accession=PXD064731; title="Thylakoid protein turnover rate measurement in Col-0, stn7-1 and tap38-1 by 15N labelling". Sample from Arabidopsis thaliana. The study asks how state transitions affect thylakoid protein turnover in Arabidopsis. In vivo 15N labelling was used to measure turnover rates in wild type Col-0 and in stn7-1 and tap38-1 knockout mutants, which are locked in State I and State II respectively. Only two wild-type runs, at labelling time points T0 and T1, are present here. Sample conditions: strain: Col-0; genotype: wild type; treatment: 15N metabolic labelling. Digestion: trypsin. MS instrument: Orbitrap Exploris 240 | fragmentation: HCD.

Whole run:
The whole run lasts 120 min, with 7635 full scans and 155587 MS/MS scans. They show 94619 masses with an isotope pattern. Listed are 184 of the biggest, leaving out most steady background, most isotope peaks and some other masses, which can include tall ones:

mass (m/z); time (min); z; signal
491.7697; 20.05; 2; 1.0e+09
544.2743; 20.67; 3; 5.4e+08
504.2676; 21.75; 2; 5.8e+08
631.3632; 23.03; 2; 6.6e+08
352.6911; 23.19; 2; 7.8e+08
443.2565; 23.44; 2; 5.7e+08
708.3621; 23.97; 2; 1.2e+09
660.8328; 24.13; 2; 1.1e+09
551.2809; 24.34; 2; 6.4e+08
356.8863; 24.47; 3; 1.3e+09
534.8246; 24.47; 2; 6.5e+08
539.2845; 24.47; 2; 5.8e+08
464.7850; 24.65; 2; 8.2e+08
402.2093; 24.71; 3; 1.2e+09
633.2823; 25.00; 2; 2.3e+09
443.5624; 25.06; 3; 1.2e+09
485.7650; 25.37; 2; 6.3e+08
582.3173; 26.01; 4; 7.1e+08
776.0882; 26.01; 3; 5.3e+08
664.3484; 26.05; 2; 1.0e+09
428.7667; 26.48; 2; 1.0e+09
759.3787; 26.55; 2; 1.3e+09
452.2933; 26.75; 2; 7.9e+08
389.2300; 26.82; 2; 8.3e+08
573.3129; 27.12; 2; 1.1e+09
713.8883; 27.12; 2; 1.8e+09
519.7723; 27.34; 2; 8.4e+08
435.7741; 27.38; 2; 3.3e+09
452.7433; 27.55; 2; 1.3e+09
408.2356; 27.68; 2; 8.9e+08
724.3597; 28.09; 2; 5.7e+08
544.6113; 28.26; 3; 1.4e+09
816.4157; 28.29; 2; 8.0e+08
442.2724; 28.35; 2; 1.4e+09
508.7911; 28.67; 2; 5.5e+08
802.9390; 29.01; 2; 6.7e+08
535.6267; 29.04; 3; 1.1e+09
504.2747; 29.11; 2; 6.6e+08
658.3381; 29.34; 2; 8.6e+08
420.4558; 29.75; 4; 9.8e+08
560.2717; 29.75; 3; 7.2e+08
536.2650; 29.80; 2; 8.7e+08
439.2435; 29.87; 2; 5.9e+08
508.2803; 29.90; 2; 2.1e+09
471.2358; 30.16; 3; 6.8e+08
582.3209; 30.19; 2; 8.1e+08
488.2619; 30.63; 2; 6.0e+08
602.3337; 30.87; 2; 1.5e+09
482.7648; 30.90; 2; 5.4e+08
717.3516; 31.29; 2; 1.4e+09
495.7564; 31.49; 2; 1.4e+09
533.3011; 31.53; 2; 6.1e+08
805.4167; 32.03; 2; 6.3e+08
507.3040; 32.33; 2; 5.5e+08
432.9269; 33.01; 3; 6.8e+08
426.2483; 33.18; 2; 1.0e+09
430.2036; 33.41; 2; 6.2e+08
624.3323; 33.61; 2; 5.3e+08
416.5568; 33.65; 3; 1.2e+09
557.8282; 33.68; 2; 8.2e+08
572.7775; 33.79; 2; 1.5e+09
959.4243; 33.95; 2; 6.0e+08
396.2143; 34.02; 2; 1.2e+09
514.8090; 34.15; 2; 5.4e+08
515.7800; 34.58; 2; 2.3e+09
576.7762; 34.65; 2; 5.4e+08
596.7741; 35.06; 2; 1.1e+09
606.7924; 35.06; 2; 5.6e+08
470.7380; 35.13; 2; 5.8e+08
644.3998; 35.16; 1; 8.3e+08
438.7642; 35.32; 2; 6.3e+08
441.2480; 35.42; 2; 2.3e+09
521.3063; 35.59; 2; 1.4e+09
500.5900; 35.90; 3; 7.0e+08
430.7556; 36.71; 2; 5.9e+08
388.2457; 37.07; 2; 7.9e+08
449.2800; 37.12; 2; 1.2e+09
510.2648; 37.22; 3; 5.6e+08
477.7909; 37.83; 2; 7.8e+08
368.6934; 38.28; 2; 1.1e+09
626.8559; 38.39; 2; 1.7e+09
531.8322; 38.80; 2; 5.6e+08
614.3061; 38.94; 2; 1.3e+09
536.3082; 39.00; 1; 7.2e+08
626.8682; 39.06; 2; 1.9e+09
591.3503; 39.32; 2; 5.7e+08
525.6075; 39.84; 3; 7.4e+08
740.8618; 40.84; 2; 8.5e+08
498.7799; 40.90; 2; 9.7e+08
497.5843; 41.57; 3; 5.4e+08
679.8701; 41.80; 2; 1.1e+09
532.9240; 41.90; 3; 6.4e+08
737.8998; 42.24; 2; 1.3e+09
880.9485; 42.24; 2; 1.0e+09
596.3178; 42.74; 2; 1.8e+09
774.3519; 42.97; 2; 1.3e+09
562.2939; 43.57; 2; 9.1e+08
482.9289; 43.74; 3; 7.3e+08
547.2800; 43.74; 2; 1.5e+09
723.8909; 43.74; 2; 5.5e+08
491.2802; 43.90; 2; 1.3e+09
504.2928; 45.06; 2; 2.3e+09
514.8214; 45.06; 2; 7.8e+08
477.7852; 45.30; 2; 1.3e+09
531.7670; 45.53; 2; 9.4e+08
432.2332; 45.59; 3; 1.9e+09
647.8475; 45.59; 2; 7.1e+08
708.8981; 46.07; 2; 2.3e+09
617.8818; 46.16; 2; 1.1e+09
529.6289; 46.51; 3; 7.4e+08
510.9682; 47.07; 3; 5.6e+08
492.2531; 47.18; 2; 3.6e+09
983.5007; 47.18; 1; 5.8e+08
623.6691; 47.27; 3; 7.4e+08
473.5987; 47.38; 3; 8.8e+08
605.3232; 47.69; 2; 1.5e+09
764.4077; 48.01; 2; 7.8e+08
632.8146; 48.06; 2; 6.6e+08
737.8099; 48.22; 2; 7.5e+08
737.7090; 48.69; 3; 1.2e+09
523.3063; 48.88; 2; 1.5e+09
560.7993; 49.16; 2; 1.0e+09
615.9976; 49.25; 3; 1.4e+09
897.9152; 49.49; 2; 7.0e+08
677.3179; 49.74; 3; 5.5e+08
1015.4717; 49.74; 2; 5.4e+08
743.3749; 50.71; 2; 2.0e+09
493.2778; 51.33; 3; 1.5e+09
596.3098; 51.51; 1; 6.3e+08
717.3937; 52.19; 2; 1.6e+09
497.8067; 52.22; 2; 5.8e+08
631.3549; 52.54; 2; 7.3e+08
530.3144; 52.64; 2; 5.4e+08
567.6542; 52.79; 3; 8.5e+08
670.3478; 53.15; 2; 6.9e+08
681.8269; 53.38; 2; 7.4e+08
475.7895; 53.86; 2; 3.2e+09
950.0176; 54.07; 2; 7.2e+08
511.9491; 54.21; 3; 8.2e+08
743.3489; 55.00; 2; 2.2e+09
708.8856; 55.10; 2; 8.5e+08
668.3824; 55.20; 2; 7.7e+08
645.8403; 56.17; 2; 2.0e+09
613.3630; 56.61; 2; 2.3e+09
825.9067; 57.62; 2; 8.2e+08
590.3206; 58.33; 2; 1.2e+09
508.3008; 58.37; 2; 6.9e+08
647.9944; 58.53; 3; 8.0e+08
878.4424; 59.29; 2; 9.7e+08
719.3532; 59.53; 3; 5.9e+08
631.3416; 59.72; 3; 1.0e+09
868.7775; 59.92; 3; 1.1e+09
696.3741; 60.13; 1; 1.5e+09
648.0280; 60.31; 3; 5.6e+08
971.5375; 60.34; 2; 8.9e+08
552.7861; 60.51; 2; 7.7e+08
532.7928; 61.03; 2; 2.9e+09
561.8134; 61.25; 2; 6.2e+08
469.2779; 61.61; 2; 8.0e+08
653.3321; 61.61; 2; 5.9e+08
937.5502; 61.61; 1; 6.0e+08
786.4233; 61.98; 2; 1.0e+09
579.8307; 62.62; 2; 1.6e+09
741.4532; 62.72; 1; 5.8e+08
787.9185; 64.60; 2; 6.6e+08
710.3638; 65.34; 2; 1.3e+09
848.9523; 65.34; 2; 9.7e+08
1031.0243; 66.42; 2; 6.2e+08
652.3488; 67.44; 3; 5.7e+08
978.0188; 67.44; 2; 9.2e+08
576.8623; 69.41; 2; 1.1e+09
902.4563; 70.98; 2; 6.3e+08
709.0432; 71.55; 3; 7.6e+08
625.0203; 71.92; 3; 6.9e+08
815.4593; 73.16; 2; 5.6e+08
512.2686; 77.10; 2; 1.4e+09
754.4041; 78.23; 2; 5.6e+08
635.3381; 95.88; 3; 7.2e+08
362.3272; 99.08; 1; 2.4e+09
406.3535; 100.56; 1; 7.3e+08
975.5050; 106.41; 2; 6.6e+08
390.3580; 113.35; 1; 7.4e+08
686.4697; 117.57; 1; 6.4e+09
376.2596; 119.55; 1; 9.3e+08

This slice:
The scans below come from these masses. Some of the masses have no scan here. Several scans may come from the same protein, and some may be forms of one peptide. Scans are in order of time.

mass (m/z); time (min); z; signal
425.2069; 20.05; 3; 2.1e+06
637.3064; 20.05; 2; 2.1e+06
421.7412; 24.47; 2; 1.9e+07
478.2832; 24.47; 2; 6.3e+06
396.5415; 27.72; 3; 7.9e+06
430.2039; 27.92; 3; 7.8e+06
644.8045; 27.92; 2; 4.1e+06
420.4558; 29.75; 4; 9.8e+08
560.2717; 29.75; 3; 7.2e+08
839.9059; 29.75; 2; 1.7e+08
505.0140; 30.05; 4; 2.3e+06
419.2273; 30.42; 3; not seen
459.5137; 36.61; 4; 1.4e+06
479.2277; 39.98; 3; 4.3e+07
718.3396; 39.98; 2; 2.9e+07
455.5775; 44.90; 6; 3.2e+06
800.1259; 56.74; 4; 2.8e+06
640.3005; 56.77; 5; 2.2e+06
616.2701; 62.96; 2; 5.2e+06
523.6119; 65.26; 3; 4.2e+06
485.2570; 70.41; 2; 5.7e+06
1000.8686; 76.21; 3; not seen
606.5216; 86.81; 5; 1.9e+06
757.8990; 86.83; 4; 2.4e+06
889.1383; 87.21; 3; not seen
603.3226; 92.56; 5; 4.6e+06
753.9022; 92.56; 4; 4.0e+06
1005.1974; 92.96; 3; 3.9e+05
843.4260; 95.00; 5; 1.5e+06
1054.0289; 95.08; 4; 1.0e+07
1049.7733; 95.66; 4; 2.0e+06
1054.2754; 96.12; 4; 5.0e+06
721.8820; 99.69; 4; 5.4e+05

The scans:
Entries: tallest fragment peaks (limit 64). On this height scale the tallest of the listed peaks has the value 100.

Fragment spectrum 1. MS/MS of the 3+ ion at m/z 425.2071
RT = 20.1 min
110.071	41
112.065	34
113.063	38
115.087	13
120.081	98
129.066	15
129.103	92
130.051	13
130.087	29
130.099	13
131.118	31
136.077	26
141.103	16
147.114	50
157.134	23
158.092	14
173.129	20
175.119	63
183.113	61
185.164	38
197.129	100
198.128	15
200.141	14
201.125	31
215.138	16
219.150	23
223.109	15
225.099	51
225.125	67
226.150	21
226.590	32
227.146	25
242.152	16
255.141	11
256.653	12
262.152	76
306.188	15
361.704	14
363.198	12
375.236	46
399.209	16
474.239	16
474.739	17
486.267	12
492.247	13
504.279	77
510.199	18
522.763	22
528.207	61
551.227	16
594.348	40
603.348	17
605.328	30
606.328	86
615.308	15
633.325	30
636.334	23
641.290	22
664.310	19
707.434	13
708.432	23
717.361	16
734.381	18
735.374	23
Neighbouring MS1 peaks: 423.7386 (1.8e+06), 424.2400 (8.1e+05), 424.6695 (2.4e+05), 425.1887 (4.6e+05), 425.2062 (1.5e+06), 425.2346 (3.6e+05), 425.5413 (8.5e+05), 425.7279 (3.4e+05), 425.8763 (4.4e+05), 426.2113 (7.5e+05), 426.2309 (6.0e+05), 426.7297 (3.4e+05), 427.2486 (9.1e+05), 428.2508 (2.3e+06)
Peptide call: SHTSDLEEISR
Est. probability: 0.99
Explained peaks: 110.07 (immonium H), 158.09 (y1-NH3), 175.12 (y1), 225.10 (b2), 262.15 (y2), 375.24 (y3), 474.74 (y8 2+), 486.27 (y4-H2O), 504.28 (y4), 510.20 (b5-H2O), 528.21 (b5), 615.31 (y5-H2O), 633.33 (y5), 641.29 (b6)

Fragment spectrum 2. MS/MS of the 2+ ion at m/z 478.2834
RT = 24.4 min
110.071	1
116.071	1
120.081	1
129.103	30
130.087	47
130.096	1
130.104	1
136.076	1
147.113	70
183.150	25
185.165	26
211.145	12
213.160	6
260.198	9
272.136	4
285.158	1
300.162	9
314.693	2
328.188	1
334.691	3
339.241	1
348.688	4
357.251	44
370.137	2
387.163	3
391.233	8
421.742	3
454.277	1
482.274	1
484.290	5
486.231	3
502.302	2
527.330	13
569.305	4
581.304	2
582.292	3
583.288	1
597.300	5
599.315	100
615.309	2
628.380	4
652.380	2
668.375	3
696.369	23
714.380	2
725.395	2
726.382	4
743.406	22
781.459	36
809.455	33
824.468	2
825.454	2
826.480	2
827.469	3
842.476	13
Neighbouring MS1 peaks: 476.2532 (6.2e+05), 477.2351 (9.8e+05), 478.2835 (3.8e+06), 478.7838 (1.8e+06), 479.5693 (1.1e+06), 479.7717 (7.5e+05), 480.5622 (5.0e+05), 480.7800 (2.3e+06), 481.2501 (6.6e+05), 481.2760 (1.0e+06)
Peptide call: LVDRDPIK
Est. probability: 0.99
Explained peaks: 129.10 (y1-H2O), 130.09 (y1-NH3), 130.10 (y1-H2O isotope), 147.11 (y1), 183.15 (internal PI-CO), 185.17 (a2), 211.15 (internal PI), 213.16 (b2), 260.20 (y2), 272.14 (internal DR), 300.16 (b5 2+), 314.69 (y5 2+), 328.19 (b3), 339.24 (y3-H2O), 348.69 (b6 2+), 357.25 (y3), 387.16 (internal DRD), 421.74 (y7 2+), 482.27 (internal RDPI), 484.29 (b4), 486.23 (internal VDRD), 581.30 (b5-H2O), 582.29 (b5-NH3), 599.32 (b5), 628.38 (y5), 668.38 (a6), 696.37 (b6), 725.40 (y6-H2O), 726.38 (y6-NH3), 743.41 (y6), 781.46 (a7), 809.46 (b7), 824.47 (y7-H2O), 825.45 (y7-NH3), 842.48 (y7)

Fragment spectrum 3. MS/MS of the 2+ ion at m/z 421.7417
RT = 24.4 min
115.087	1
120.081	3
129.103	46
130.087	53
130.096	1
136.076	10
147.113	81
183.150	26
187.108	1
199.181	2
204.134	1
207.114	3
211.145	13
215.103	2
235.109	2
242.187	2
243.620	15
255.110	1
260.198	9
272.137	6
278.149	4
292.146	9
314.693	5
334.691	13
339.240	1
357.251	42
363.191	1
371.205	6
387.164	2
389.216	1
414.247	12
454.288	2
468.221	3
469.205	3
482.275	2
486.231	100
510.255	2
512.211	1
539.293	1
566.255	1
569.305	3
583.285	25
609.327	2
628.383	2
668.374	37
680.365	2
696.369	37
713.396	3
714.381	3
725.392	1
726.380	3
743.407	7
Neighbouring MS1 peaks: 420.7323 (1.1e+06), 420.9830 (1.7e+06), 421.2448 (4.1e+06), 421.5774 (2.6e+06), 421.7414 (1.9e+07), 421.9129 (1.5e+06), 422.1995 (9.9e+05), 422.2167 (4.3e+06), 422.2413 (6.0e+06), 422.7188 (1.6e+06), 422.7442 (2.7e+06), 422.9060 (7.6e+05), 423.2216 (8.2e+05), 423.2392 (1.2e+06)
Relative to scan 2, this peptide measures about 113.08 Da lighter. The two peak together, so the shorter may have broken off the longer in the ion source. Shared peaks include that scan's y1, y2, y3, y5, y5 2+ and y6. Moved by the same mass, divided by the ion's charge: that scan's b3 to 215.10 (b2 here), b4 to 371.21 (b3 here), b5 to 486.23 (b4 here), b5 2+ to 243.62 (b4 2+ here), b6 to 583.29 (b5 here).
Peptide call: VDRDPIK
Est. probability: 0.99
Explained peaks: 129.10 (y1-H2O), 130.09 (y1-NH3), 147.11 (y1), 183.15 (internal PI-CO), 187.11 (a2), 211.15 (internal PI), 215.10 (b2), 235.11 (b4-NH3 2+), 242.19 (y2-H2O), 243.62 (b4 2+), 260.20 (y2), 272.14 (internal DR), 292.15 (b5 2+), 314.69 (y5 2+), 339.24 (y3-H2O), 357.25 (y3), 371.21 (b3), 387.16 (internal DRD), 468.22 (b4-H2O), 469.21 (b4-NH3), 482.28 (internal RDPI), 486.23 (b4), 566.26 (b5-NH3), 583.29 (b5), 628.38 (y5), 668.37 (a6), 696.37 (b6), 725.39 (y6-H2O), 726.38 (y6-NH3), 743.41 (y6)

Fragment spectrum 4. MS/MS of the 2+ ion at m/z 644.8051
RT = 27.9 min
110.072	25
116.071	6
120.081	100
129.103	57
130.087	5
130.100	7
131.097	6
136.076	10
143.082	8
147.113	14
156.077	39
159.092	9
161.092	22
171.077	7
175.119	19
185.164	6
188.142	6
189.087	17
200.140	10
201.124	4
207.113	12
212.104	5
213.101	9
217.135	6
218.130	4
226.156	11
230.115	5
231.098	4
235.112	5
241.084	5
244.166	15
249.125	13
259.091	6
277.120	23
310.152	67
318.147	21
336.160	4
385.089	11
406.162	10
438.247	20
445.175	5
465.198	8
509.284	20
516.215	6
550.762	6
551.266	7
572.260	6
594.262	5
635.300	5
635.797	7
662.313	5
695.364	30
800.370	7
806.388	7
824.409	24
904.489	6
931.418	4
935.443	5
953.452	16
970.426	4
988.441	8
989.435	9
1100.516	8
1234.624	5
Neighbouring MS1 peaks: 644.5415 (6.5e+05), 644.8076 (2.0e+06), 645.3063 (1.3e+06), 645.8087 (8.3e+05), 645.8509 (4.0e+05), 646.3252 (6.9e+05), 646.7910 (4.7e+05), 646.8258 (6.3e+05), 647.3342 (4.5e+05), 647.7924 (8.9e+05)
Peptide call: TSFEEWAKPGH
Est. probability: 0.99
Explained peaks: 110.07 (immonium H), 120.08 (immonium F), 156.08 (y1), 159.09 (immonium W), 161.09 (a2), 171.08 (b2-H2O), 189.09 (b2), 200.14 (internal AK), 213.10 (y2), 226.16 (internal KP), 249.13 (internal FE-CO), 277.12 (internal FE), 310.15 (y3), 318.15 (b3-H2O), 336.16 (b3), 406.16 (internal FEE), 438.25 (y4), 445.18 (internal EEW), 465.20 (b4), 509.28 (y5), 550.76 (y9 2+), 551.27 (y9 2+ isotope), 635.80 (prec-H2O 2+), 695.36 (y6), 824.41 (y7), 935.44 (y8-H2O), 953.45 (y8), 1100.52 (y9)

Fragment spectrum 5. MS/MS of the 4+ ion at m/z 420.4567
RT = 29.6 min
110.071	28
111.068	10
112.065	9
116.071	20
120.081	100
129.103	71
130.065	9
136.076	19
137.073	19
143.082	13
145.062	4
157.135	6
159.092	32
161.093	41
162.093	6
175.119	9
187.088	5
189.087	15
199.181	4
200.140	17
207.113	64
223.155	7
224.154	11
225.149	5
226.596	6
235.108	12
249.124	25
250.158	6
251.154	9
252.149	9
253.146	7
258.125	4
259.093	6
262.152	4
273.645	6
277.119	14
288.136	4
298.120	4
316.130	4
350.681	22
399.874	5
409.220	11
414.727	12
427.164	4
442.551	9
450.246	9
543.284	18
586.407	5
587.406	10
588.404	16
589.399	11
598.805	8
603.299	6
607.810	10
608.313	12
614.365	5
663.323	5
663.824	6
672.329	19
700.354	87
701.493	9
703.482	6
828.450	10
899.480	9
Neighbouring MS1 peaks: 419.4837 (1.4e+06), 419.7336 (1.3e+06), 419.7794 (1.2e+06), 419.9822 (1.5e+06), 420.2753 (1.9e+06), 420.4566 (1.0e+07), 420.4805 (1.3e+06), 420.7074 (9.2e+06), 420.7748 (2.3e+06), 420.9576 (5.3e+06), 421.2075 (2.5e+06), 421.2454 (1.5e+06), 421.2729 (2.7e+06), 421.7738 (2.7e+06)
Compared with scan 4, this peptide measures about 390.20 Da heavier. Recurring here: scan 4's b2. Moved by the same mass: scan 4's y2 to 603.30 (y5 here), y3 to 700.35 (y6 here), y4 to 828.45 (y7 here), y5 to 899.48 (y8 here).
Peptide call: TSFEEWAKPGHFSR
Est. probability: 0.99
Explained peaks: 110.07 (immonium H), 120.08 (immonium F), 159.09 (immonium W), 161.09 (a2), 175.12 (y1), 189.09 (b2), 200.14 (internal AK), 207.11 (internal SF-CO), 235.11 (internal SF), 249.12 (internal FE-CO), 258.13 (internal WA), 259.09 (internal EE), 262.15 (y2), 273.65 (y4 2+), 277.12 (internal FE), 288.14 (internal EW-CO), 298.12 (internal EW-H2O), 316.13 (internal EW), 350.68 (y6 2+), 409.22 (y3), 414.73 (y7 2+), 450.25 (y8 2+), 543.28 (y9 2+), 598.81 (y10-H2O 2+), 603.30 (y5), 607.81 (y10 2+), 608.31 (y10 2+ isotope), 663.32 (y11-H2O 2+), 663.82 (y11-NH3 2+), 672.33 (y11 2+), 700.35 (y6), 828.45 (y7), 899.48 (y8)

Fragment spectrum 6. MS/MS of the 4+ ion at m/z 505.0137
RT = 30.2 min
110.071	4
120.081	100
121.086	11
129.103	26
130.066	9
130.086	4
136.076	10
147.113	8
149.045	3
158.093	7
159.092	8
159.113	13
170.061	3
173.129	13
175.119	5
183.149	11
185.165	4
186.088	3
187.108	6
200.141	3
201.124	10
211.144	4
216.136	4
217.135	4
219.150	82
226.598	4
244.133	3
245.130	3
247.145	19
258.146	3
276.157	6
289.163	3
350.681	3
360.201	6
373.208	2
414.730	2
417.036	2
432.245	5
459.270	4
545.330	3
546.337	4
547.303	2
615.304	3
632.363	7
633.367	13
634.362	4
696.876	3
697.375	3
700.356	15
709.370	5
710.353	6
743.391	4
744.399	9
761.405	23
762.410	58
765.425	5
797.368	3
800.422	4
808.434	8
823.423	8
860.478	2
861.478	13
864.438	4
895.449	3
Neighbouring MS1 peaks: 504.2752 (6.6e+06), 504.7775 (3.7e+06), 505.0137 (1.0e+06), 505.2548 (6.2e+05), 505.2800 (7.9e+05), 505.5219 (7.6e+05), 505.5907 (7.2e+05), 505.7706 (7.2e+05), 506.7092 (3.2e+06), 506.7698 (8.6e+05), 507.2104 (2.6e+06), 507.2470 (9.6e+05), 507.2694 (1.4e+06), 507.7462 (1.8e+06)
Peptide call: no reliable match

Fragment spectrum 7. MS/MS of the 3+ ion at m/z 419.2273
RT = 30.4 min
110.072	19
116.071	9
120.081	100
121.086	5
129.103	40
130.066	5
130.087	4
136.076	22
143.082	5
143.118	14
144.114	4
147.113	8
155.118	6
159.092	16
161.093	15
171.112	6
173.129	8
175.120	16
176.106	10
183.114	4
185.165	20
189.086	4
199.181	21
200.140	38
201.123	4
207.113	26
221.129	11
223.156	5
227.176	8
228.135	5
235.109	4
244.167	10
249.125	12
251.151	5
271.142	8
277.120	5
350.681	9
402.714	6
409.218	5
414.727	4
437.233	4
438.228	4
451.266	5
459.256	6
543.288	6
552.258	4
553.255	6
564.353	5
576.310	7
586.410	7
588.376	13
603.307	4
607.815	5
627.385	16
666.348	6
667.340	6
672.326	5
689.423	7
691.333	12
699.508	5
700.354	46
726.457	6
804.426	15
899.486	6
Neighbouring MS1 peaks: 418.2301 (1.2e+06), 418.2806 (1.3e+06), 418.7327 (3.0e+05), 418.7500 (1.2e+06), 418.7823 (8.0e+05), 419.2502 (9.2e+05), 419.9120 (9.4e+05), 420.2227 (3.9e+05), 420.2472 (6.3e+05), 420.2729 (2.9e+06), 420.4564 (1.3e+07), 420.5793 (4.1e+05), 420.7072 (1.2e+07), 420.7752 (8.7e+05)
Peptide call: [Acetyl]-KWAKPGHFSR
Est. probability: 0.90
Other contenders: K[Acetyl]WAKPGHFSR (prob. 0.05)
Explained peaks for the leading candidate: 110.07 (immonium H), 120.08 (immonium F), 143.12 (a1), 159.09 (immonium W), 171.11 (b1), 175.12 (y1), 350.68 (y6 2+), 409.22 (y3), 414.73 (y7 2+), 543.29 (y9 2+), 603.31 (y5), 700.35 (y6), 899.49 (y8)

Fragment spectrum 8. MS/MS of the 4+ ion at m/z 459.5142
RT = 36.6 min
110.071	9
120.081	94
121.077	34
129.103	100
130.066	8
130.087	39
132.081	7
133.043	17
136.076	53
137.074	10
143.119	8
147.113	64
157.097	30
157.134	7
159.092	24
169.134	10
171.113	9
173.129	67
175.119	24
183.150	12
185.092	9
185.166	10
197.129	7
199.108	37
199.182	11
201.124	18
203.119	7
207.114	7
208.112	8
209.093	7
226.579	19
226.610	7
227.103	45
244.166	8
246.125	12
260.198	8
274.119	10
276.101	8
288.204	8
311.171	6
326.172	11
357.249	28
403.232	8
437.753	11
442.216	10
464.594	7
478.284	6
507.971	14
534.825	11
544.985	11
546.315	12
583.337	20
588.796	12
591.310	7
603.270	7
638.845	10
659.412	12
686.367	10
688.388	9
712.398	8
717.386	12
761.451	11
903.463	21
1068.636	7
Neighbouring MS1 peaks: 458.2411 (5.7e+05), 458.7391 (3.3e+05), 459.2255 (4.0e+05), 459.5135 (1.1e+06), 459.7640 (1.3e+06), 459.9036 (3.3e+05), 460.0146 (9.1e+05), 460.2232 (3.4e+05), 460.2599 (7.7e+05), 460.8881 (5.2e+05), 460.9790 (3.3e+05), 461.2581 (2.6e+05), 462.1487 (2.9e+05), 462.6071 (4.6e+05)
Against scan 2, this peptide measures about 879.48 Da heavier. Recurring here: scan 2's y1, y2 and y3.
Peptide call: SPEPEVKILVDRDPIK
Est. probability: 0.99
Explained peaks: 129.10 (y1-H2O), 130.09 (y1-NH3), 147.11 (y1), 157.10 (a2), 185.09 (b2), 260.20 (y2), 326.17 (internal PEV), 357.25 (y3), 437.75 (y15 4+), 478.28 (y8 2+), 507.97 (y13 3+), 534.83 (y9 2+), 583.34 (y15 3+), 761.45 (y13 2+), 1068.64 (y9)

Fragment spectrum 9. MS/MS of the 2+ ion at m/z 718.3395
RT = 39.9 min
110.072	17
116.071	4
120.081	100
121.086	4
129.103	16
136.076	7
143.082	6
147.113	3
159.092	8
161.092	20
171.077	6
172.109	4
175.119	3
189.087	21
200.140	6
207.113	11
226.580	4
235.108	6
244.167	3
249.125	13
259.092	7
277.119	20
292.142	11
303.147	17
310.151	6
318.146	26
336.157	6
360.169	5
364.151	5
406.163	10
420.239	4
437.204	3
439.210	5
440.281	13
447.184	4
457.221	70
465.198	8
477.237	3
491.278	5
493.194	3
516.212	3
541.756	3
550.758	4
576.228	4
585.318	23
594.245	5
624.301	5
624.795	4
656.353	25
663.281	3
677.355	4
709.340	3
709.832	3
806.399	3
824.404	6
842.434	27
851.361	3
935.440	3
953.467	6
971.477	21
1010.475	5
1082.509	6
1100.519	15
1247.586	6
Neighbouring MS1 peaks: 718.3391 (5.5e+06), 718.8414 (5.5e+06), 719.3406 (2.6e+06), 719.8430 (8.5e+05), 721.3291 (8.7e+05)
Relative to scan 4, the neutral mass is about 147.07 Da heavier. Shared peaks include that scan's b2, b3 and b4. Shifted by that mass: scan 4's y1 to 303.15 (y2 here), y2 to 360.17 (y3 here), y3 to 457.22 (y4 here), y4 to 585.32 (y5 here), y5 to 656.35 (y6 here).
Peptide call: TSFEEWAKPGHF
Est. probability: 0.99
Explained peaks: 110.07 (immonium H), 120.08 (immonium F), 121.09 (immonium F isotope), 159.09 (immonium W), 161.09 (a2), 171.08 (b2-H2O), 189.09 (b2), 200.14 (internal AK), 207.11 (internal SF-CO), 235.11 (internal SF), 249.13 (internal FE-CO), 259.09 (internal EE), 277.12 (internal FE), 292.14 (internal PGH), 303.15 (y2), 318.15 (b3-H2O), 336.16 (b3), 360.17 (y3), 364.15 (internal SFE), 406.16 (internal FEE), 420.24 (internal KPGH), 437.20 (a4), 439.21 (y4-H2O), 447.18 (b4-H2O), 457.22 (y4), 465.20 (b4), 477.24 (y8-H2O 2+), 493.19 (internal SFEE), 516.21 (internal EEWA), 541.76 (y9-H2O 2+), 550.76 (y9 2+), 576.23 (b5-H2O), 585.32 (y5), 594.25 (b5), 624.30 (y10 2+), 656.35 (y6), 709.34 (prec-H2O 2+), 709.83 (prec-NH3 2+), 842.43 (y7), 851.36 (b7), 953.47 (y8-H2O), 971.48 (y8), 1082.51 (y9-H2O), 1100.52 (y9), 1247.59 (y10)

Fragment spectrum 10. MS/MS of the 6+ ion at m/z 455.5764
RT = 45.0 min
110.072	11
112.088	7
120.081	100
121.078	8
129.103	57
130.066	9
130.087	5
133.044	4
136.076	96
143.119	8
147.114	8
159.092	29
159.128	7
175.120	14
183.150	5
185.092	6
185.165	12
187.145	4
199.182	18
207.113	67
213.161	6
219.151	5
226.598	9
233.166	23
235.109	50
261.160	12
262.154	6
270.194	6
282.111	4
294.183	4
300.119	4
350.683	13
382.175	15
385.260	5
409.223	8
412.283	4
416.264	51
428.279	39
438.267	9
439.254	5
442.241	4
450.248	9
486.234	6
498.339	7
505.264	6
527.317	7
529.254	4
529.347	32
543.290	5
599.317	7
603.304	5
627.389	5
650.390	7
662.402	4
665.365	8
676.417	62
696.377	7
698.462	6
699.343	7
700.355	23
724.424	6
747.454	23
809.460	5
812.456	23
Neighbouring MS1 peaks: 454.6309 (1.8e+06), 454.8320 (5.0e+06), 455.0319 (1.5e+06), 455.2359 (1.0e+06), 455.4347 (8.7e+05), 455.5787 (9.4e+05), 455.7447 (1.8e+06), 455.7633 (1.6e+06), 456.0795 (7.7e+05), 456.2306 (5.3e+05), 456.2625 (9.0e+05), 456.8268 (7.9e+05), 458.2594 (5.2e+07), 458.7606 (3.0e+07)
Compared with scan 5, this peptide measures about 1049.62 Da heavier. Recurring here: scan 5's y1, y2, y3, y5, y6, y6 2+, y8 2+ and y9 2+.
Peptide call: ILVDRDPIKTSFEEWAKPGHFSR
Est. probability: 0.90
Explained peaks: 110.07 (immonium H), 112.09 (immonium R-NH3), 120.08 (immonium F), 159.09 (immonium W), 175.12 (y1), 199.18 (a2), 262.15 (y2), 350.68 (y6 2+), 409.22 (y3), 450.25 (y8 2+), 486.23 (internal VDRD), 529.25 (y4-NH3), 543.29 (y9 2+), 603.30 (y5), 700.36 (y6), 809.46 (b7)
Probable second peptide in the scan: YAFLGALR [z=2] - 235.11 (b2), 416.26 (y4), 529.35 (y5), 676.42 (y6), 747.45 (y7)

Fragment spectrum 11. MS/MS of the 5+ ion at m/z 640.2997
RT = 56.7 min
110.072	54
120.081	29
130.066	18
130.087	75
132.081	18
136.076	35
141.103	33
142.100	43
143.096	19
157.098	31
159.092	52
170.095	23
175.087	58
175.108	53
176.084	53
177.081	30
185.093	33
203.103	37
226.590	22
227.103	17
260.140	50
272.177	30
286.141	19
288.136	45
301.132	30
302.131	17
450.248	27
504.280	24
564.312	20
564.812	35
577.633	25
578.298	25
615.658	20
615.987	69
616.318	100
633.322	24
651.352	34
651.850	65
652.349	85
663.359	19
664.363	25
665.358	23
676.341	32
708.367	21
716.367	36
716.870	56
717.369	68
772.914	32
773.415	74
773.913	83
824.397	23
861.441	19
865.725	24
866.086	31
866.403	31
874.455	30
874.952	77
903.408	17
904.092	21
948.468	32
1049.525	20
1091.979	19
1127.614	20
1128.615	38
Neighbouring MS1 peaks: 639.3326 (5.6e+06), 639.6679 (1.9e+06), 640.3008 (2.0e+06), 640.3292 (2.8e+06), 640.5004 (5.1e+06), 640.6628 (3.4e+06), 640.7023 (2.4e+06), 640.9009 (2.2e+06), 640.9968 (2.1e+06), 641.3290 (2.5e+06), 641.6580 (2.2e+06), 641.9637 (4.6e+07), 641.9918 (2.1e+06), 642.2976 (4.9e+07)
Peptide call: TTTWIWNLHADAHDFDSHTSDLEEISR
Est. probability: 0.90
Explained peaks: 110.07 (immonium H), 120.08 (immonium F), 159.09 (immonium W), 175.11 (a2), 185.09 (b2-H2O), 203.10 (b2), 286.14 (b3-H2O), 504.28 (y4), 633.32 (y5), 861.44 (y7), 865.73 (y22 3+), 948.47 (y8), 1049.53 (y9)

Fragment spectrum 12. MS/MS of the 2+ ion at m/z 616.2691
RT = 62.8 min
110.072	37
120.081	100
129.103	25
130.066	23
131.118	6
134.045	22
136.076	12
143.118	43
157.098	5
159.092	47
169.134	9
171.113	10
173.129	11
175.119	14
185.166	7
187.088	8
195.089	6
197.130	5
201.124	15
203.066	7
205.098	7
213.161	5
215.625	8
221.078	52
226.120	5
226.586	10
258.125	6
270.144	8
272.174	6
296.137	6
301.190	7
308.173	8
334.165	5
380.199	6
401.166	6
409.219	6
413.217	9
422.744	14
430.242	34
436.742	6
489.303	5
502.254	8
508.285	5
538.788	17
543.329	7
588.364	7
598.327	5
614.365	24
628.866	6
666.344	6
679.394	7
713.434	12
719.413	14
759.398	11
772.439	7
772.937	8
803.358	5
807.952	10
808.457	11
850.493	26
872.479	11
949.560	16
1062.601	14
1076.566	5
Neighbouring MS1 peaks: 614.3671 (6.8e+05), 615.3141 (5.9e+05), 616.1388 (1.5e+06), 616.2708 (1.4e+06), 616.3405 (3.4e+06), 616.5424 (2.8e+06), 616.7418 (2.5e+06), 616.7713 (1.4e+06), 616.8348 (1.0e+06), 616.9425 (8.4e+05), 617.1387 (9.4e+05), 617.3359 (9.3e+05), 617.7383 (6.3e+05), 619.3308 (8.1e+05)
Peptide call: FSNYEAWLSD
Est. probability: 0.40
Explained peaks: 120.08 (immonium F), 134.05 (y1), 136.08 (immonium Y), 159.09 (immonium W), 203.07 (y2-H2O), 221.08 (y2), 334.17 (y3)

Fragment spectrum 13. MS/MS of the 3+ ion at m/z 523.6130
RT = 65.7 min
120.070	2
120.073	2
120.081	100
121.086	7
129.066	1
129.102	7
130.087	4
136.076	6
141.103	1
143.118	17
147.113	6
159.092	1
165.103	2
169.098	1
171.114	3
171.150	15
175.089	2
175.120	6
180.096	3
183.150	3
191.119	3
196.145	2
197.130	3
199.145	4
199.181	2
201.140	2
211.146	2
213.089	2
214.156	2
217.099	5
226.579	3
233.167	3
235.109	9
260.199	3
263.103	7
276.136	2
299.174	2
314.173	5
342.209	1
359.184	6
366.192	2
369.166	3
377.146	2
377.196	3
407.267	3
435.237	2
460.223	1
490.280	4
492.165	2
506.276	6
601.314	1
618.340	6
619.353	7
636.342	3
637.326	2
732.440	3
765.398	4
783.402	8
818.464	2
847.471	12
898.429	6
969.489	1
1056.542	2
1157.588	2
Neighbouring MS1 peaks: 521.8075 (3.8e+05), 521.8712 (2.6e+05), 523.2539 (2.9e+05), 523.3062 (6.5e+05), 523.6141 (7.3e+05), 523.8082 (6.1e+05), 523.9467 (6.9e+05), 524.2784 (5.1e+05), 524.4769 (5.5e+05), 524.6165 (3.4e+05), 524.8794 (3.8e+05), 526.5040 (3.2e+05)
Peptide call: GIQITSGFFQIW[Oxidation]R
Est. probability: 0.75
Explained peaks: 120.08 (immonium F), 143.12 (a2), 159.09 (immonium W), 171.11 (b2), 175.12 (y1), 276.14 (internal FQ), 299.17 (b3), 359.18 (y2-H2O), 377.20 (y2), 490.28 (y3), 601.31 (y4-NH3), 618.34 (y4), 765.40 (y5), 969.49 (y7), 1056.54 (y8), 1157.59 (y9)

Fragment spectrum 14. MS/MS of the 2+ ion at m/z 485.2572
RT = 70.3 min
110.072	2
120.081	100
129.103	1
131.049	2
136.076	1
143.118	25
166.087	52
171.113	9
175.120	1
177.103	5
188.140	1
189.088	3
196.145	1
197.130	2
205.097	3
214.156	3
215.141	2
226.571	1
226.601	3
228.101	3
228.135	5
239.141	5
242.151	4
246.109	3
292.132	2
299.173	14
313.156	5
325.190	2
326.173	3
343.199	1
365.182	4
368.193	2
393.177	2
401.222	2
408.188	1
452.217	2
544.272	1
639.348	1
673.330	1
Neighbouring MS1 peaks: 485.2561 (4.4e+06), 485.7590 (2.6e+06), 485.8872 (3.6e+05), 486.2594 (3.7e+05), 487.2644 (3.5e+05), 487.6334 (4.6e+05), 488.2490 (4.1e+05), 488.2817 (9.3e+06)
Peptide call: GIQITSGFF
Est. probability: 0.90
Explained peaks: 120.08 (immonium F), 143.12 (a2), 166.09 (y1), 171.11 (b2), 177.10 (internal GF-CO), 189.09 (internal TS), 197.13 (internal IT-H2O), 205.10 (internal GF), 214.16 (internal IQ-CO), 215.14 (internal IT), 242.15 (internal IQ), 246.11 (internal TSG), 292.13 (internal SGF), 299.17 (b3), 313.16 (y2), 325.19 (internal QIT-H2O), 343.20 (internal QIT), 393.18 (internal TSGF), 639.35 (b7-H2O)

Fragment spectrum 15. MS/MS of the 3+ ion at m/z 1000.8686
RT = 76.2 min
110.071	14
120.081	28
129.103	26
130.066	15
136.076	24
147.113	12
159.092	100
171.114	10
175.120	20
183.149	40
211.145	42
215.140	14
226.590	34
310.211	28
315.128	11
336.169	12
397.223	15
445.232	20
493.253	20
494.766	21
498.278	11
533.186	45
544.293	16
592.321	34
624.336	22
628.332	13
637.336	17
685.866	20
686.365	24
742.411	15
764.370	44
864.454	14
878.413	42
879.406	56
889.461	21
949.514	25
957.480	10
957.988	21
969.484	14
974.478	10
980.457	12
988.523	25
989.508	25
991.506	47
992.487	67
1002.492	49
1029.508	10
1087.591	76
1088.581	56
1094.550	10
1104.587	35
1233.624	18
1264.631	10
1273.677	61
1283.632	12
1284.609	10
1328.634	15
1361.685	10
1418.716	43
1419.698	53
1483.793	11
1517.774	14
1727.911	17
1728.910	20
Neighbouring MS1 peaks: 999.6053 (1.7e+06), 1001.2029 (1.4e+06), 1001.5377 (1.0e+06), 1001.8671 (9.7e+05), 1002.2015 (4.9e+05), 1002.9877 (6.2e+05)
Peptide call: PTHIGPSAQVVWPIVGQEILNGDVGGGFR
Est. probability: 0.99
Explained peaks: 110.07 (immonium H), 120.08 (immonium F), 159.09 (immonium W), 171.11 (a2), 175.12 (y1), 183.15 (internal PI-CO), 211.15 (internal PI), 310.21 (internal PIV), 315.13 (internal GQE), 336.17 (b3), 397.22 (internal WPI), 445.23 (b9 2+), 493.25 (y5), 494.77 (b10 2+), 544.29 (b11 2+), 592.32 (y6), 624.34 (internal PIVGQE), 628.33 (b12-H2O 2+), 637.34 (b12 2+), 685.87 (b13 2+), 686.37 (b13 2+ isotope), 742.41 (b14 2+), 764.37 (y8), 864.45 (y17 2+), 878.41 (y9), 889.46 (b9), 974.48 (y10-NH3), 988.52 (b10), 991.51 (y10), 1087.59 (b11), 1104.59 (y11), 1233.62 (y12), 1273.68 (b12), 1361.69 (y13), 1418.72 (y14), 1483.79 (b14), 1517.77 (y15), 1727.91 (y17), 1728.91 (y17 isotope)

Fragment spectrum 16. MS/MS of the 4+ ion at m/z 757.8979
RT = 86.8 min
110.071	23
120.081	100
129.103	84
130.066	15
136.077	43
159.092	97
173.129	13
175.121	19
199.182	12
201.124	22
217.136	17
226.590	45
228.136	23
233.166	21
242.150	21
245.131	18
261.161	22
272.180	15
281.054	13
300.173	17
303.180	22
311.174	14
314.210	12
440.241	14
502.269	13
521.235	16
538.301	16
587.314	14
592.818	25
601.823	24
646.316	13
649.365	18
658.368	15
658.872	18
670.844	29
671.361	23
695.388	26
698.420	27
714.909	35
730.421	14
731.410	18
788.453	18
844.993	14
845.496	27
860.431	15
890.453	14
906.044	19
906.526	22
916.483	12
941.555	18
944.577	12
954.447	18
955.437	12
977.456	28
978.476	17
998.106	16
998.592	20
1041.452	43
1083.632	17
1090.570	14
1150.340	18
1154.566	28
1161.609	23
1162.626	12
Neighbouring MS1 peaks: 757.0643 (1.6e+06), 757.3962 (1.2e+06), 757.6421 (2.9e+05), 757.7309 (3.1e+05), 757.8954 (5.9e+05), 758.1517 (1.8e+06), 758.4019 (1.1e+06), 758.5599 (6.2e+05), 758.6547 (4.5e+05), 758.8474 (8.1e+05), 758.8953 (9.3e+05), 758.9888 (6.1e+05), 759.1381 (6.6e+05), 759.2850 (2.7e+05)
Peptide call: KVFSAHFGQLSIIFLWLSGM[Oxidation]YFHGAR
Est. probability: 0.90
Explained peaks: 110.07 (immonium H), 120.08 (immonium F), 136.08 (immonium Y), 159.09 (immonium W), 175.12 (y1), 303.18 (y3), 314.21 (internal LSI), 440.24 (y4), 521.24 (y9 2+), 587.31 (y5), 592.82 (b11-H2O 2+), 601.82 (b11 2+), 649.37 (b12-H2O 2+), 658.37 (b12 2+), 658.87 (b12 2+ isotope), 714.91 (b13 2+), 788.45 (b14 2+), 844.99 (b15 2+), 845.50 (b15 2+ isotope), 954.45 (y8), 1041.45 (y9), 1154.57 (y10)

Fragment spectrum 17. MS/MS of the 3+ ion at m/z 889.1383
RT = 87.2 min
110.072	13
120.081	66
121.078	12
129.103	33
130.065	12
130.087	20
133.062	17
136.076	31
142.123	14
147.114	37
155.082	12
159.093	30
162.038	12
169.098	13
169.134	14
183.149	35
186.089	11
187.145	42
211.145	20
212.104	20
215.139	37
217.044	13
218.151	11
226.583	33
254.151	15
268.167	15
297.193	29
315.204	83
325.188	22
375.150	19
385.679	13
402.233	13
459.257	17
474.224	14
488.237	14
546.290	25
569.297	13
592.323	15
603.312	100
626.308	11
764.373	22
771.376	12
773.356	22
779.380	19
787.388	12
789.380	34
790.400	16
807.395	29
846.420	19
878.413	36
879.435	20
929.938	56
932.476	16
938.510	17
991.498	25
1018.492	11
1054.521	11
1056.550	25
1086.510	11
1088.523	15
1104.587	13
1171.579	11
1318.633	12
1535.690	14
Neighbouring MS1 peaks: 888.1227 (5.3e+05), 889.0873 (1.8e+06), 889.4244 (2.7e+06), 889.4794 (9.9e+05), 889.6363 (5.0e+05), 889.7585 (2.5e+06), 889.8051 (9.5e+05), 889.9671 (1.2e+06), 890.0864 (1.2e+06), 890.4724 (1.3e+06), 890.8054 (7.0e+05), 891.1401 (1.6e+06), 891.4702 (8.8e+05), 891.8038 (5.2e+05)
Compared with scan 15, this peptide measures about 335.19 Da lighter. The peaks in common include scan 15's y6, y8, y9, y10 and y11.
Peptide call: IGPSAQVVWPIVGQEILNGDVGGGFR
Est. probability: 0.90
Explained peaks: 120.08 (immonium F), 159.09 (immonium W), 268.17 (b3), 592.32 (y6), 764.37 (y8), 878.41 (y9), 938.51 (b9), 991.50 (y10), 1104.59 (y11)

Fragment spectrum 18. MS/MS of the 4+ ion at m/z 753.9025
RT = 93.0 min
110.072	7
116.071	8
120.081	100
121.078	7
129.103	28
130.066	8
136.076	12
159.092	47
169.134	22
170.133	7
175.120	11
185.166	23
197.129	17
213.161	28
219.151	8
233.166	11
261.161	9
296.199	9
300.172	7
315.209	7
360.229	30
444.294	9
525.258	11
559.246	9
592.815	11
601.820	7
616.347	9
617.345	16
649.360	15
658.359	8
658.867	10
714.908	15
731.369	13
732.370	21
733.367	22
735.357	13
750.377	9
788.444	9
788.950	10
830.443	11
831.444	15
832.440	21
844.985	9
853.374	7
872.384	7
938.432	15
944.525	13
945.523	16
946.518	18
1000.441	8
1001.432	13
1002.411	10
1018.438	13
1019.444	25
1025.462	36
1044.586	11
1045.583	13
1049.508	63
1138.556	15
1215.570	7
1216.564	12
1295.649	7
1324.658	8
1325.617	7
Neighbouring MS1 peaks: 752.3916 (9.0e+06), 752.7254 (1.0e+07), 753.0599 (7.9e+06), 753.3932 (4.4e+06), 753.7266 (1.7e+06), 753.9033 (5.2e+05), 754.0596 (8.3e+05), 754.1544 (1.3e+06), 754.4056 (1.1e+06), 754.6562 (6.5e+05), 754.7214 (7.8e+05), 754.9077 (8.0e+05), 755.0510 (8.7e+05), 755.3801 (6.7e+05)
Compared with scan 16, the neutral mass is about 15.98 Da lighter. The peaks in common include that scan's b11 2+, b12 2+, b13 2+, b14 2+, b15 2+ and y1. Shifted by that mass: that scan's y9 to 1025.46.
Peptide call: KVFSAHFGQLSIIFLWLSGMYFHGAR
Est. probability: 0.90
Explained peaks: 110.07 (immonium H), 120.08 (immonium F), 136.08 (immonium Y), 159.09 (immonium W), 175.12 (y1), 592.82 (b11-H2O 2+), 601.82 (b11 2+), 649.36 (b12-H2O 2+), 658.36 (b12 2+), 714.91 (b13 2+), 750.38 (y6), 788.44 (b14 2+), 788.95 (b14 2+ isotope), 844.99 (b15 2+), 938.43 (y8), 1025.46 (y9), 1138.56 (y10), 1324.66 (y11)
Probable second peptide in the scan: M[Oxidation]PTFFETFPVVLVDGDGIVR [z=3] - 444.29 (y4), 616.35 (y6), 731.37 (y7), 830.44 (y8)

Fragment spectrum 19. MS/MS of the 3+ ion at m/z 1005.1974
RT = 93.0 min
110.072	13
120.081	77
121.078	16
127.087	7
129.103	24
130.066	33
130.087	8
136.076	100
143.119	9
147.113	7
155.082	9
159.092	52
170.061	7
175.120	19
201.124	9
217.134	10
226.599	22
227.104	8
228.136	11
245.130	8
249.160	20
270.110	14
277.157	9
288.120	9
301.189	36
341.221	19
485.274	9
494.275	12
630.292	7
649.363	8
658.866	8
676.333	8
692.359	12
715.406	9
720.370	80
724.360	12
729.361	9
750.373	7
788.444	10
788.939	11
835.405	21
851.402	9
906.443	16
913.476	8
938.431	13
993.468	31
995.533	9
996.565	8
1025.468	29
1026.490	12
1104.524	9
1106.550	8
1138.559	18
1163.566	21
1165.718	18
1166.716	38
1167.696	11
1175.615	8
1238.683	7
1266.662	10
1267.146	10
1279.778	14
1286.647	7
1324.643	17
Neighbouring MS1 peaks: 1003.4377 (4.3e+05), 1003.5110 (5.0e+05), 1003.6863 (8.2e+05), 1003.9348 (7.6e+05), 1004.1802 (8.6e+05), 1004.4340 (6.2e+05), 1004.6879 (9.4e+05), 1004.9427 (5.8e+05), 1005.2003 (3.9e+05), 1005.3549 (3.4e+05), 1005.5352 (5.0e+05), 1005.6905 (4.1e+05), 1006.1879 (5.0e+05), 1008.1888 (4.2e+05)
Against scan 18, this peptide measures about 0.99 Da heavier. Shared peaks include that scan's y1, y6, y8, y9, y10 and y11. Shifted by that mass, divided by the ion's charge: scan 18's b12 2+ to 658.87, b13 2+ to 715.41, b14 2+ to 788.94.
Peptide call: KVFSAHFGQ[Deamidated]LSIIFLWLSGMYFHGAR
Est. probability: 0.70
Other contenders: KVFSAHFGQLSIIFLWLSGMYFHGAR at M+1 (prob. 0.10)
Explained peaks for the leading candidate: 110.07 (immonium H), 120.08 (immonium F), 136.08 (immonium Y), 159.09 (immonium W), 175.12 (y1), 658.87 (b12 2+), 715.41 (b13 2+), 750.37 (y6), 788.94 (b14 2+), 938.43 (y8), 1025.47 (y9), 1138.56 (y10), 1324.64 (y11)

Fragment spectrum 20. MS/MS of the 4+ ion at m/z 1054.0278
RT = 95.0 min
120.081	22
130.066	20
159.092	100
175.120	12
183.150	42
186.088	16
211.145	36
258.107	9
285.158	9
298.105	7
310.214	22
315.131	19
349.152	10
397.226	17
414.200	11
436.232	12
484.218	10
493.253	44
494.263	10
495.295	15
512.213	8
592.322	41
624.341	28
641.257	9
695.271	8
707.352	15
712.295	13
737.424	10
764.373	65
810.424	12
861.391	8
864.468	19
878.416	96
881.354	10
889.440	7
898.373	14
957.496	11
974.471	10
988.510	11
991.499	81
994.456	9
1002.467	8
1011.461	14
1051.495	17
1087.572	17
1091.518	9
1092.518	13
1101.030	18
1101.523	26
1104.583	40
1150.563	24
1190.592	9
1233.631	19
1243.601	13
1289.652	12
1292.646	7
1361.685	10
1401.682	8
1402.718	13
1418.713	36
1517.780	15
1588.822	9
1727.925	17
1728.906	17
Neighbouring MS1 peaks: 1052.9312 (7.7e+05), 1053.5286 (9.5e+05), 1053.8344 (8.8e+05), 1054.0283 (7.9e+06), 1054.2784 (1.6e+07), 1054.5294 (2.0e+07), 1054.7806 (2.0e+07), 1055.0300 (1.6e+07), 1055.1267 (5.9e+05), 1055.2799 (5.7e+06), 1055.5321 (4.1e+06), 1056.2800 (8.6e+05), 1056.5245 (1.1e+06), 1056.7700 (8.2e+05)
Relative to scan 15, this peptide measures about 1212.50 Da heavier. Shared peaks include that scan's y10, y11, y12, y13, y14, y15, y17 and y17 2+. Shifted by that mass, divided by the ion's charge: scan 15's b9 2+ to 1051.50 (b19 2+ here), b10 2+ to 1101.03 (b20 2+ here), b11 2+ to 1150.56 (b21 2+ here), b12 2+ to 1243.60 (b22 2+ here).
Peptide call: FSNYEAWLSDPTHIGPSAQVVWPIVGQEILNGDVGGGFR
Est. probability: 0.99
Explained peaks: 120.08 (immonium F), 159.09 (immonium W), 175.12 (y1), 183.15 (internal PI-CO), 186.09 (internal GQ), 211.15 (internal PI), 285.16 (internal VGQ), 310.21 (internal PIV), 315.13 (internal GQE), 349.15 (b3), 397.23 (internal WPI), 414.20 (internal VGQE), 436.23 (y4), 484.22 (a4), 493.25 (y5), 495.30 (internal PIVGQ), 512.21 (b4), 592.32 (y6), 624.34 (internal PIVGQE), 641.26 (b5), 695.27 (b6-NH3), 707.35 (y7), 712.30 (b6), 764.37 (y8), 861.39 (y9-NH3), 864.47 (y17 2+), 878.42 (y9), 881.35 (b7-NH3), 898.37 (b7), 957.50 (y18 2+), 974.47 (y10-NH3), 991.50 (y10), 1011.46 (b8), 1051.50 (b19 2+), 1087.57 (y11-NH3), 1092.52 (b20-NH3 2+), 1101.03 (b20 2+), 1101.52 (b20 2+ isotope), 1104.58 (y11), 1150.56 (b21 2+), 1233.63 (y12), 1243.60 (b22 2+), 1361.69 (y13), 1401.68 (y14-NH3), 1418.71 (y14), 1517.78 (y15), 1727.93 (y17)

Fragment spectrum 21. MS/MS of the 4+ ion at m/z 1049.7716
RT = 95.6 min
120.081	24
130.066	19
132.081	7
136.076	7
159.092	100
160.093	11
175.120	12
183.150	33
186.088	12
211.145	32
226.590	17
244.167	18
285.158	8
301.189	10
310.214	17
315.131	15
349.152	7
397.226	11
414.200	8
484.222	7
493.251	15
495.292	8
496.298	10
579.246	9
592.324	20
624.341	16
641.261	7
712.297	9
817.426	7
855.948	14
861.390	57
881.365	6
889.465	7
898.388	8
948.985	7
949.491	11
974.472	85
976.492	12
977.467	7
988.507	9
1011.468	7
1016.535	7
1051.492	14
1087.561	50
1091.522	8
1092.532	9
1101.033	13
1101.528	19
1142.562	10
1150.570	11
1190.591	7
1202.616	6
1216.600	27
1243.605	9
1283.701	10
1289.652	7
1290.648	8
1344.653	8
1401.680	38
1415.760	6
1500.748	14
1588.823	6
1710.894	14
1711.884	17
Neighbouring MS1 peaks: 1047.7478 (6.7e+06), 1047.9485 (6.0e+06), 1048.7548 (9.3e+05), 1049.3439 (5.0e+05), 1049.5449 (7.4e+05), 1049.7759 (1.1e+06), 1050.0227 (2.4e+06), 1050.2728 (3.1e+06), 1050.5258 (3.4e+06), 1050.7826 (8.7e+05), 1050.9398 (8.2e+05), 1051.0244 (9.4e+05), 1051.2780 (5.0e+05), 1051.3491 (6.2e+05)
Against scan 20, this peptide measures about 17.02 Da lighter. Shared peaks include that scan's b8, b19 2+, b20 2+, b21 2+, b22 2+, y1, y5 and y6. Shifted by that mass: scan 20's y9 to 861.39, y10 to 974.47, y11 to 1087.56, y12 to 1216.60, y13 to 1344.65.
Peptide call: FSNYEAWLSDPTHIGPSAQVVWPIVGQEILN[Ammonia-loss]GDVGGGFR
Est. probability: 0.70
Explained peaks: 120.08 (immonium F), 136.08 (immonium Y), 159.09 (immonium W), 175.12 (y1), 183.15 (internal PI-CO), 186.09 (internal GQ), 211.15 (internal PI), 285.16 (internal VGQ), 310.21 (internal PIV), 315.13 (internal GQE), 349.15 (b3), 397.23 (internal WPI), 414.20 (internal VGQE), 493.25 (y5), 495.29 (internal PIVGQ), 496.30 (internal VWPI), 592.32 (y6), 624.34 (internal PIVGQE), 641.26 (b5), 712.30 (b6), 855.95 (y17 2+), 861.39 (y9), 898.39 (b7), 948.99 (y18 2+), 949.49 (y18 2+ isotope), 974.47 (y10), 1011.47 (b8), 1051.49 (b19 2+), 1087.56 (y11), 1101.03 (b20 2+), 1101.53 (b20 2+ isotope), 1150.57 (b21 2+), 1216.60 (y12), 1243.61 (b22 2+), 1344.65 (y13), 1401.68 (y14), 1500.75 (y15), 1710.89 (y17), 1711.88 (y17 isotope)

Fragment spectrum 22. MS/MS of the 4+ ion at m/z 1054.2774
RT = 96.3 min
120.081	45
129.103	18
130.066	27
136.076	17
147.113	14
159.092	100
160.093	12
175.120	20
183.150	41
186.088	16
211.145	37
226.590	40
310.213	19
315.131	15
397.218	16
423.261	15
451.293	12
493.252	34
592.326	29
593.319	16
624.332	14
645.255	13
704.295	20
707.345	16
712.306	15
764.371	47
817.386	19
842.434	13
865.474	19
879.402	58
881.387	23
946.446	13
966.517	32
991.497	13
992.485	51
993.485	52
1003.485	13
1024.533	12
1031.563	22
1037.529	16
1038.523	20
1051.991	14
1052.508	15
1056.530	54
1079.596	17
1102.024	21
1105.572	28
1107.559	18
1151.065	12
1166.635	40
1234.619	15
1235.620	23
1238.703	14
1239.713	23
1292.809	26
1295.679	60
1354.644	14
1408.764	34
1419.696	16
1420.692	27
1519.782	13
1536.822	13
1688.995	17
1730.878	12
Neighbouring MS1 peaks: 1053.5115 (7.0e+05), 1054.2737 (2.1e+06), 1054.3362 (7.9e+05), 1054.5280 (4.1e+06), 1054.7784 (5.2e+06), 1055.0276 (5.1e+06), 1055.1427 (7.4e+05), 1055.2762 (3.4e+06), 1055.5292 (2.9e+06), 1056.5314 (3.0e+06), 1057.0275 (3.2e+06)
Against scan 20, this peptide measures about 1.00 Da heavier. Recurring here: that scan's b6, y1, y5, y6, y7 and y8. Shifted by that mass: that scan's y9 to 879.40, y10 to 992.49, y11 to 1105.57, y12 to 1234.62, y14 to 1419.70.
Peptide call: FSNYEAWLSDPTHIGPSAQVVWPIVGQEILN[Deamidated]GDVGGGFR
Est. probability: 0.90
Explained peaks: 120.08 (immonium F), 136.08 (immonium Y), 159.09 (immonium W), 175.12 (y1), 310.21 (internal PIV), 315.13 (internal GQE), 493.25 (y5), 592.33 (y6), 707.35 (y7), 712.31 (b6), 764.37 (y8), 879.40 (y9), 992.49 (y10), 993.49 (y10 isotope), 1105.57 (y11), 1234.62 (y12), 1419.70 (y14), 1420.69 (y14 isotope)

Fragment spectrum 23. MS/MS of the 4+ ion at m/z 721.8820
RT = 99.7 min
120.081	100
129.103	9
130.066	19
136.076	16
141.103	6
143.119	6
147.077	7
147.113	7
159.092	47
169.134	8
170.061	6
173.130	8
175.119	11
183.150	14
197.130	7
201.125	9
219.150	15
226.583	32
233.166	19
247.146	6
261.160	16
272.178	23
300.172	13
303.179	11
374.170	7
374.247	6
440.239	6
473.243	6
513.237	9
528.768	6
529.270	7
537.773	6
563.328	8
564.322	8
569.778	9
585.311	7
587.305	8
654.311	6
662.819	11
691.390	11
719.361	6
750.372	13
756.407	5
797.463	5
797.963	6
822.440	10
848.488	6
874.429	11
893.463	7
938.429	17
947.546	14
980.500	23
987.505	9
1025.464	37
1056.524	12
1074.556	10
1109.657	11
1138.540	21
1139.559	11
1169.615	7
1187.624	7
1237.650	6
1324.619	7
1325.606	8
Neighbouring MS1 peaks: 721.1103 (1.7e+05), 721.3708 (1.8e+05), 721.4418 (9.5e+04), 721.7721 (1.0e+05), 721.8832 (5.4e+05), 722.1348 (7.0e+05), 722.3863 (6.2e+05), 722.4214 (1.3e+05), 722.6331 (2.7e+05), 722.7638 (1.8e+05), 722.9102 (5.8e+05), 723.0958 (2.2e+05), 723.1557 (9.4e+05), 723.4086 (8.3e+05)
Compared with scan 18, the neutral mass is about 128.08 Da lighter. The peaks in common include that scan's y1, y6, y8, y9 and y10. Moved by the same mass, divided by the ion's charge: that scan's b11 2+ to 537.77 (b10 2+ here).
Peptide call: VFSAHFGQLSIIFLWLSGMYFHGAR
Est. probability: 0.99
Explained peaks: 120.08 (immonium F), 136.08 (immonium Y), 159.09 (immonium W), 173.13 (internal LS-CO), 175.12 (y1), 201.13 (internal LS), 219.15 (a2), 233.17 (internal IF-CO), 247.15 (b2), 261.16 (internal IF), 272.18 (internal LW-CO), 300.17 (internal LW), 303.18 (y3), 374.25 (internal IIF), 440.24 (y4), 513.24 (y9 2+), 528.77 (b10-H2O 2+), 529.27 (b10-H2O 2+ isotope), 537.77 (b10 2+), 569.78 (y10 2+), 585.31 (b11-H2O 2+), 587.31 (y5), 654.31 (y11-NH3 2+), 662.82 (y11 2+), 719.36 (y12 2+), 750.37 (y6), 874.43 (b8), 938.43 (y8), 987.51 (b9), 1025.46 (y9), 1056.52 (b10-H2O), 1138.54 (y10), 1169.62 (b11-H2O), 1187.62 (b11), 1324.62 (y11)

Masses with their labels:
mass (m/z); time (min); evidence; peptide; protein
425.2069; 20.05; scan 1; SHTSDLEEISR; psaA
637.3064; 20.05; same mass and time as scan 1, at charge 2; SHTSDLEEISR; psaA
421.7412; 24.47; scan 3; VDRDPIK; psaA
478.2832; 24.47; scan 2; LVDRDPIK; psaA
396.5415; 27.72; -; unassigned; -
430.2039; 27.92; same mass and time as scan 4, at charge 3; TSFEEWAKPGH; psaA
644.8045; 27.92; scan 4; TSFEEWAKPGH; psaA
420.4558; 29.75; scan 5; TSFEEWAKPGHFSR; psaA
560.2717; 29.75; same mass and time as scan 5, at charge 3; TSFEEWAKPGHFSR; psaA
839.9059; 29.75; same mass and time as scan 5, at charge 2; TSFEEWAKPGHFSR; psaA
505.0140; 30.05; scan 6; unassigned; -
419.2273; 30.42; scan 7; [Acetyl]-KWAKPGHFSR (site uncertain); a variant or close relative of psaA
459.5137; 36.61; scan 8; SPEPEVKILVDRDPIK; psaA
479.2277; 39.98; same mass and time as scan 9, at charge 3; TSFEEWAKPGHF; psaA
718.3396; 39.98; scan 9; TSFEEWAKPGHF; psaA
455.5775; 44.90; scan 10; ILVDRDPIKTSFEEWAKPGHFSR; psaA
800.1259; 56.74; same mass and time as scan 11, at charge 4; TTTWIWNLHADAHDFDSHTSDLEEISR; psaA
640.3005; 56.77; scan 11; TTTWIWNLHADAHDFDSHTSDLEEISR; psaA
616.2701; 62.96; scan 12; FSNYEAWLSD (only a guess); psaA, if the peptide is right
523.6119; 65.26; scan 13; GIQITSGFFQIW[Oxidation]R (uncertain); psaA, if the peptide is right
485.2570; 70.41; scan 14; GIQITSGFF; psaA
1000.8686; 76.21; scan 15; PTHIGPSAQVVWPIVGQEILNGDVGGGFR; psaA
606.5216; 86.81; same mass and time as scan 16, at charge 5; KVFSAHFGQLSIIFLWLSGM[Oxidation]YFHGAR; psaA
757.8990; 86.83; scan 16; KVFSAHFGQLSIIFLWLSGM[Oxidation]YFHGAR; psaA
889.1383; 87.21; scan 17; IGPSAQVVWPIVGQEILNGDVGGGFR; psaA
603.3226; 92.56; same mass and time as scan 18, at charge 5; KVFSAHFGQLSIIFLWLSGMYFHGAR; psaA
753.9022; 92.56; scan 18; KVFSAHFGQLSIIFLWLSGMYFHGAR; psaA
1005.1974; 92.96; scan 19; KVFSAHFGQ[Deamidated]LSIIFLWLSGMYFHGAR (uncertain); psaA, if the peptide is right
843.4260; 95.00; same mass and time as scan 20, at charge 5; FSNYEAWLSDPTHIGPSAQVVWPIVGQEILNGDVGGGFR; psaA
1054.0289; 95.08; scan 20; FSNYEAWLSDPTHIGPSAQVVWPIVGQEILNGDVGGGFR; psaA
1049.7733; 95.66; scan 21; FSNYEAWLSDPTHIGPSAQVVWPIVGQEILN[Ammonia-loss]GDVGGGFR (uncertain); psaA, if the peptide is right
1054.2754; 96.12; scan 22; FSNYEAWLSDPTHIGPSAQVVWPIVGQEILN[Deamidated]GDVGGGFR; psaA
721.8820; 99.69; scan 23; VFSAHFGQLSIIFLWLSGMYFHGAR; psaA

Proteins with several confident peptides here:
- Scans 1, 2, 3, 4, 5, 7, 8, 9, 10, 11, 14, 15, 16, 17, 18, 20, 22 and 23: 16 peptides of Photosystem I P700 chlorophyll a apoprotein A1 (psaA, P56766) or of its close relatives. Scans 12, 13, 19 and 21 may belong here too.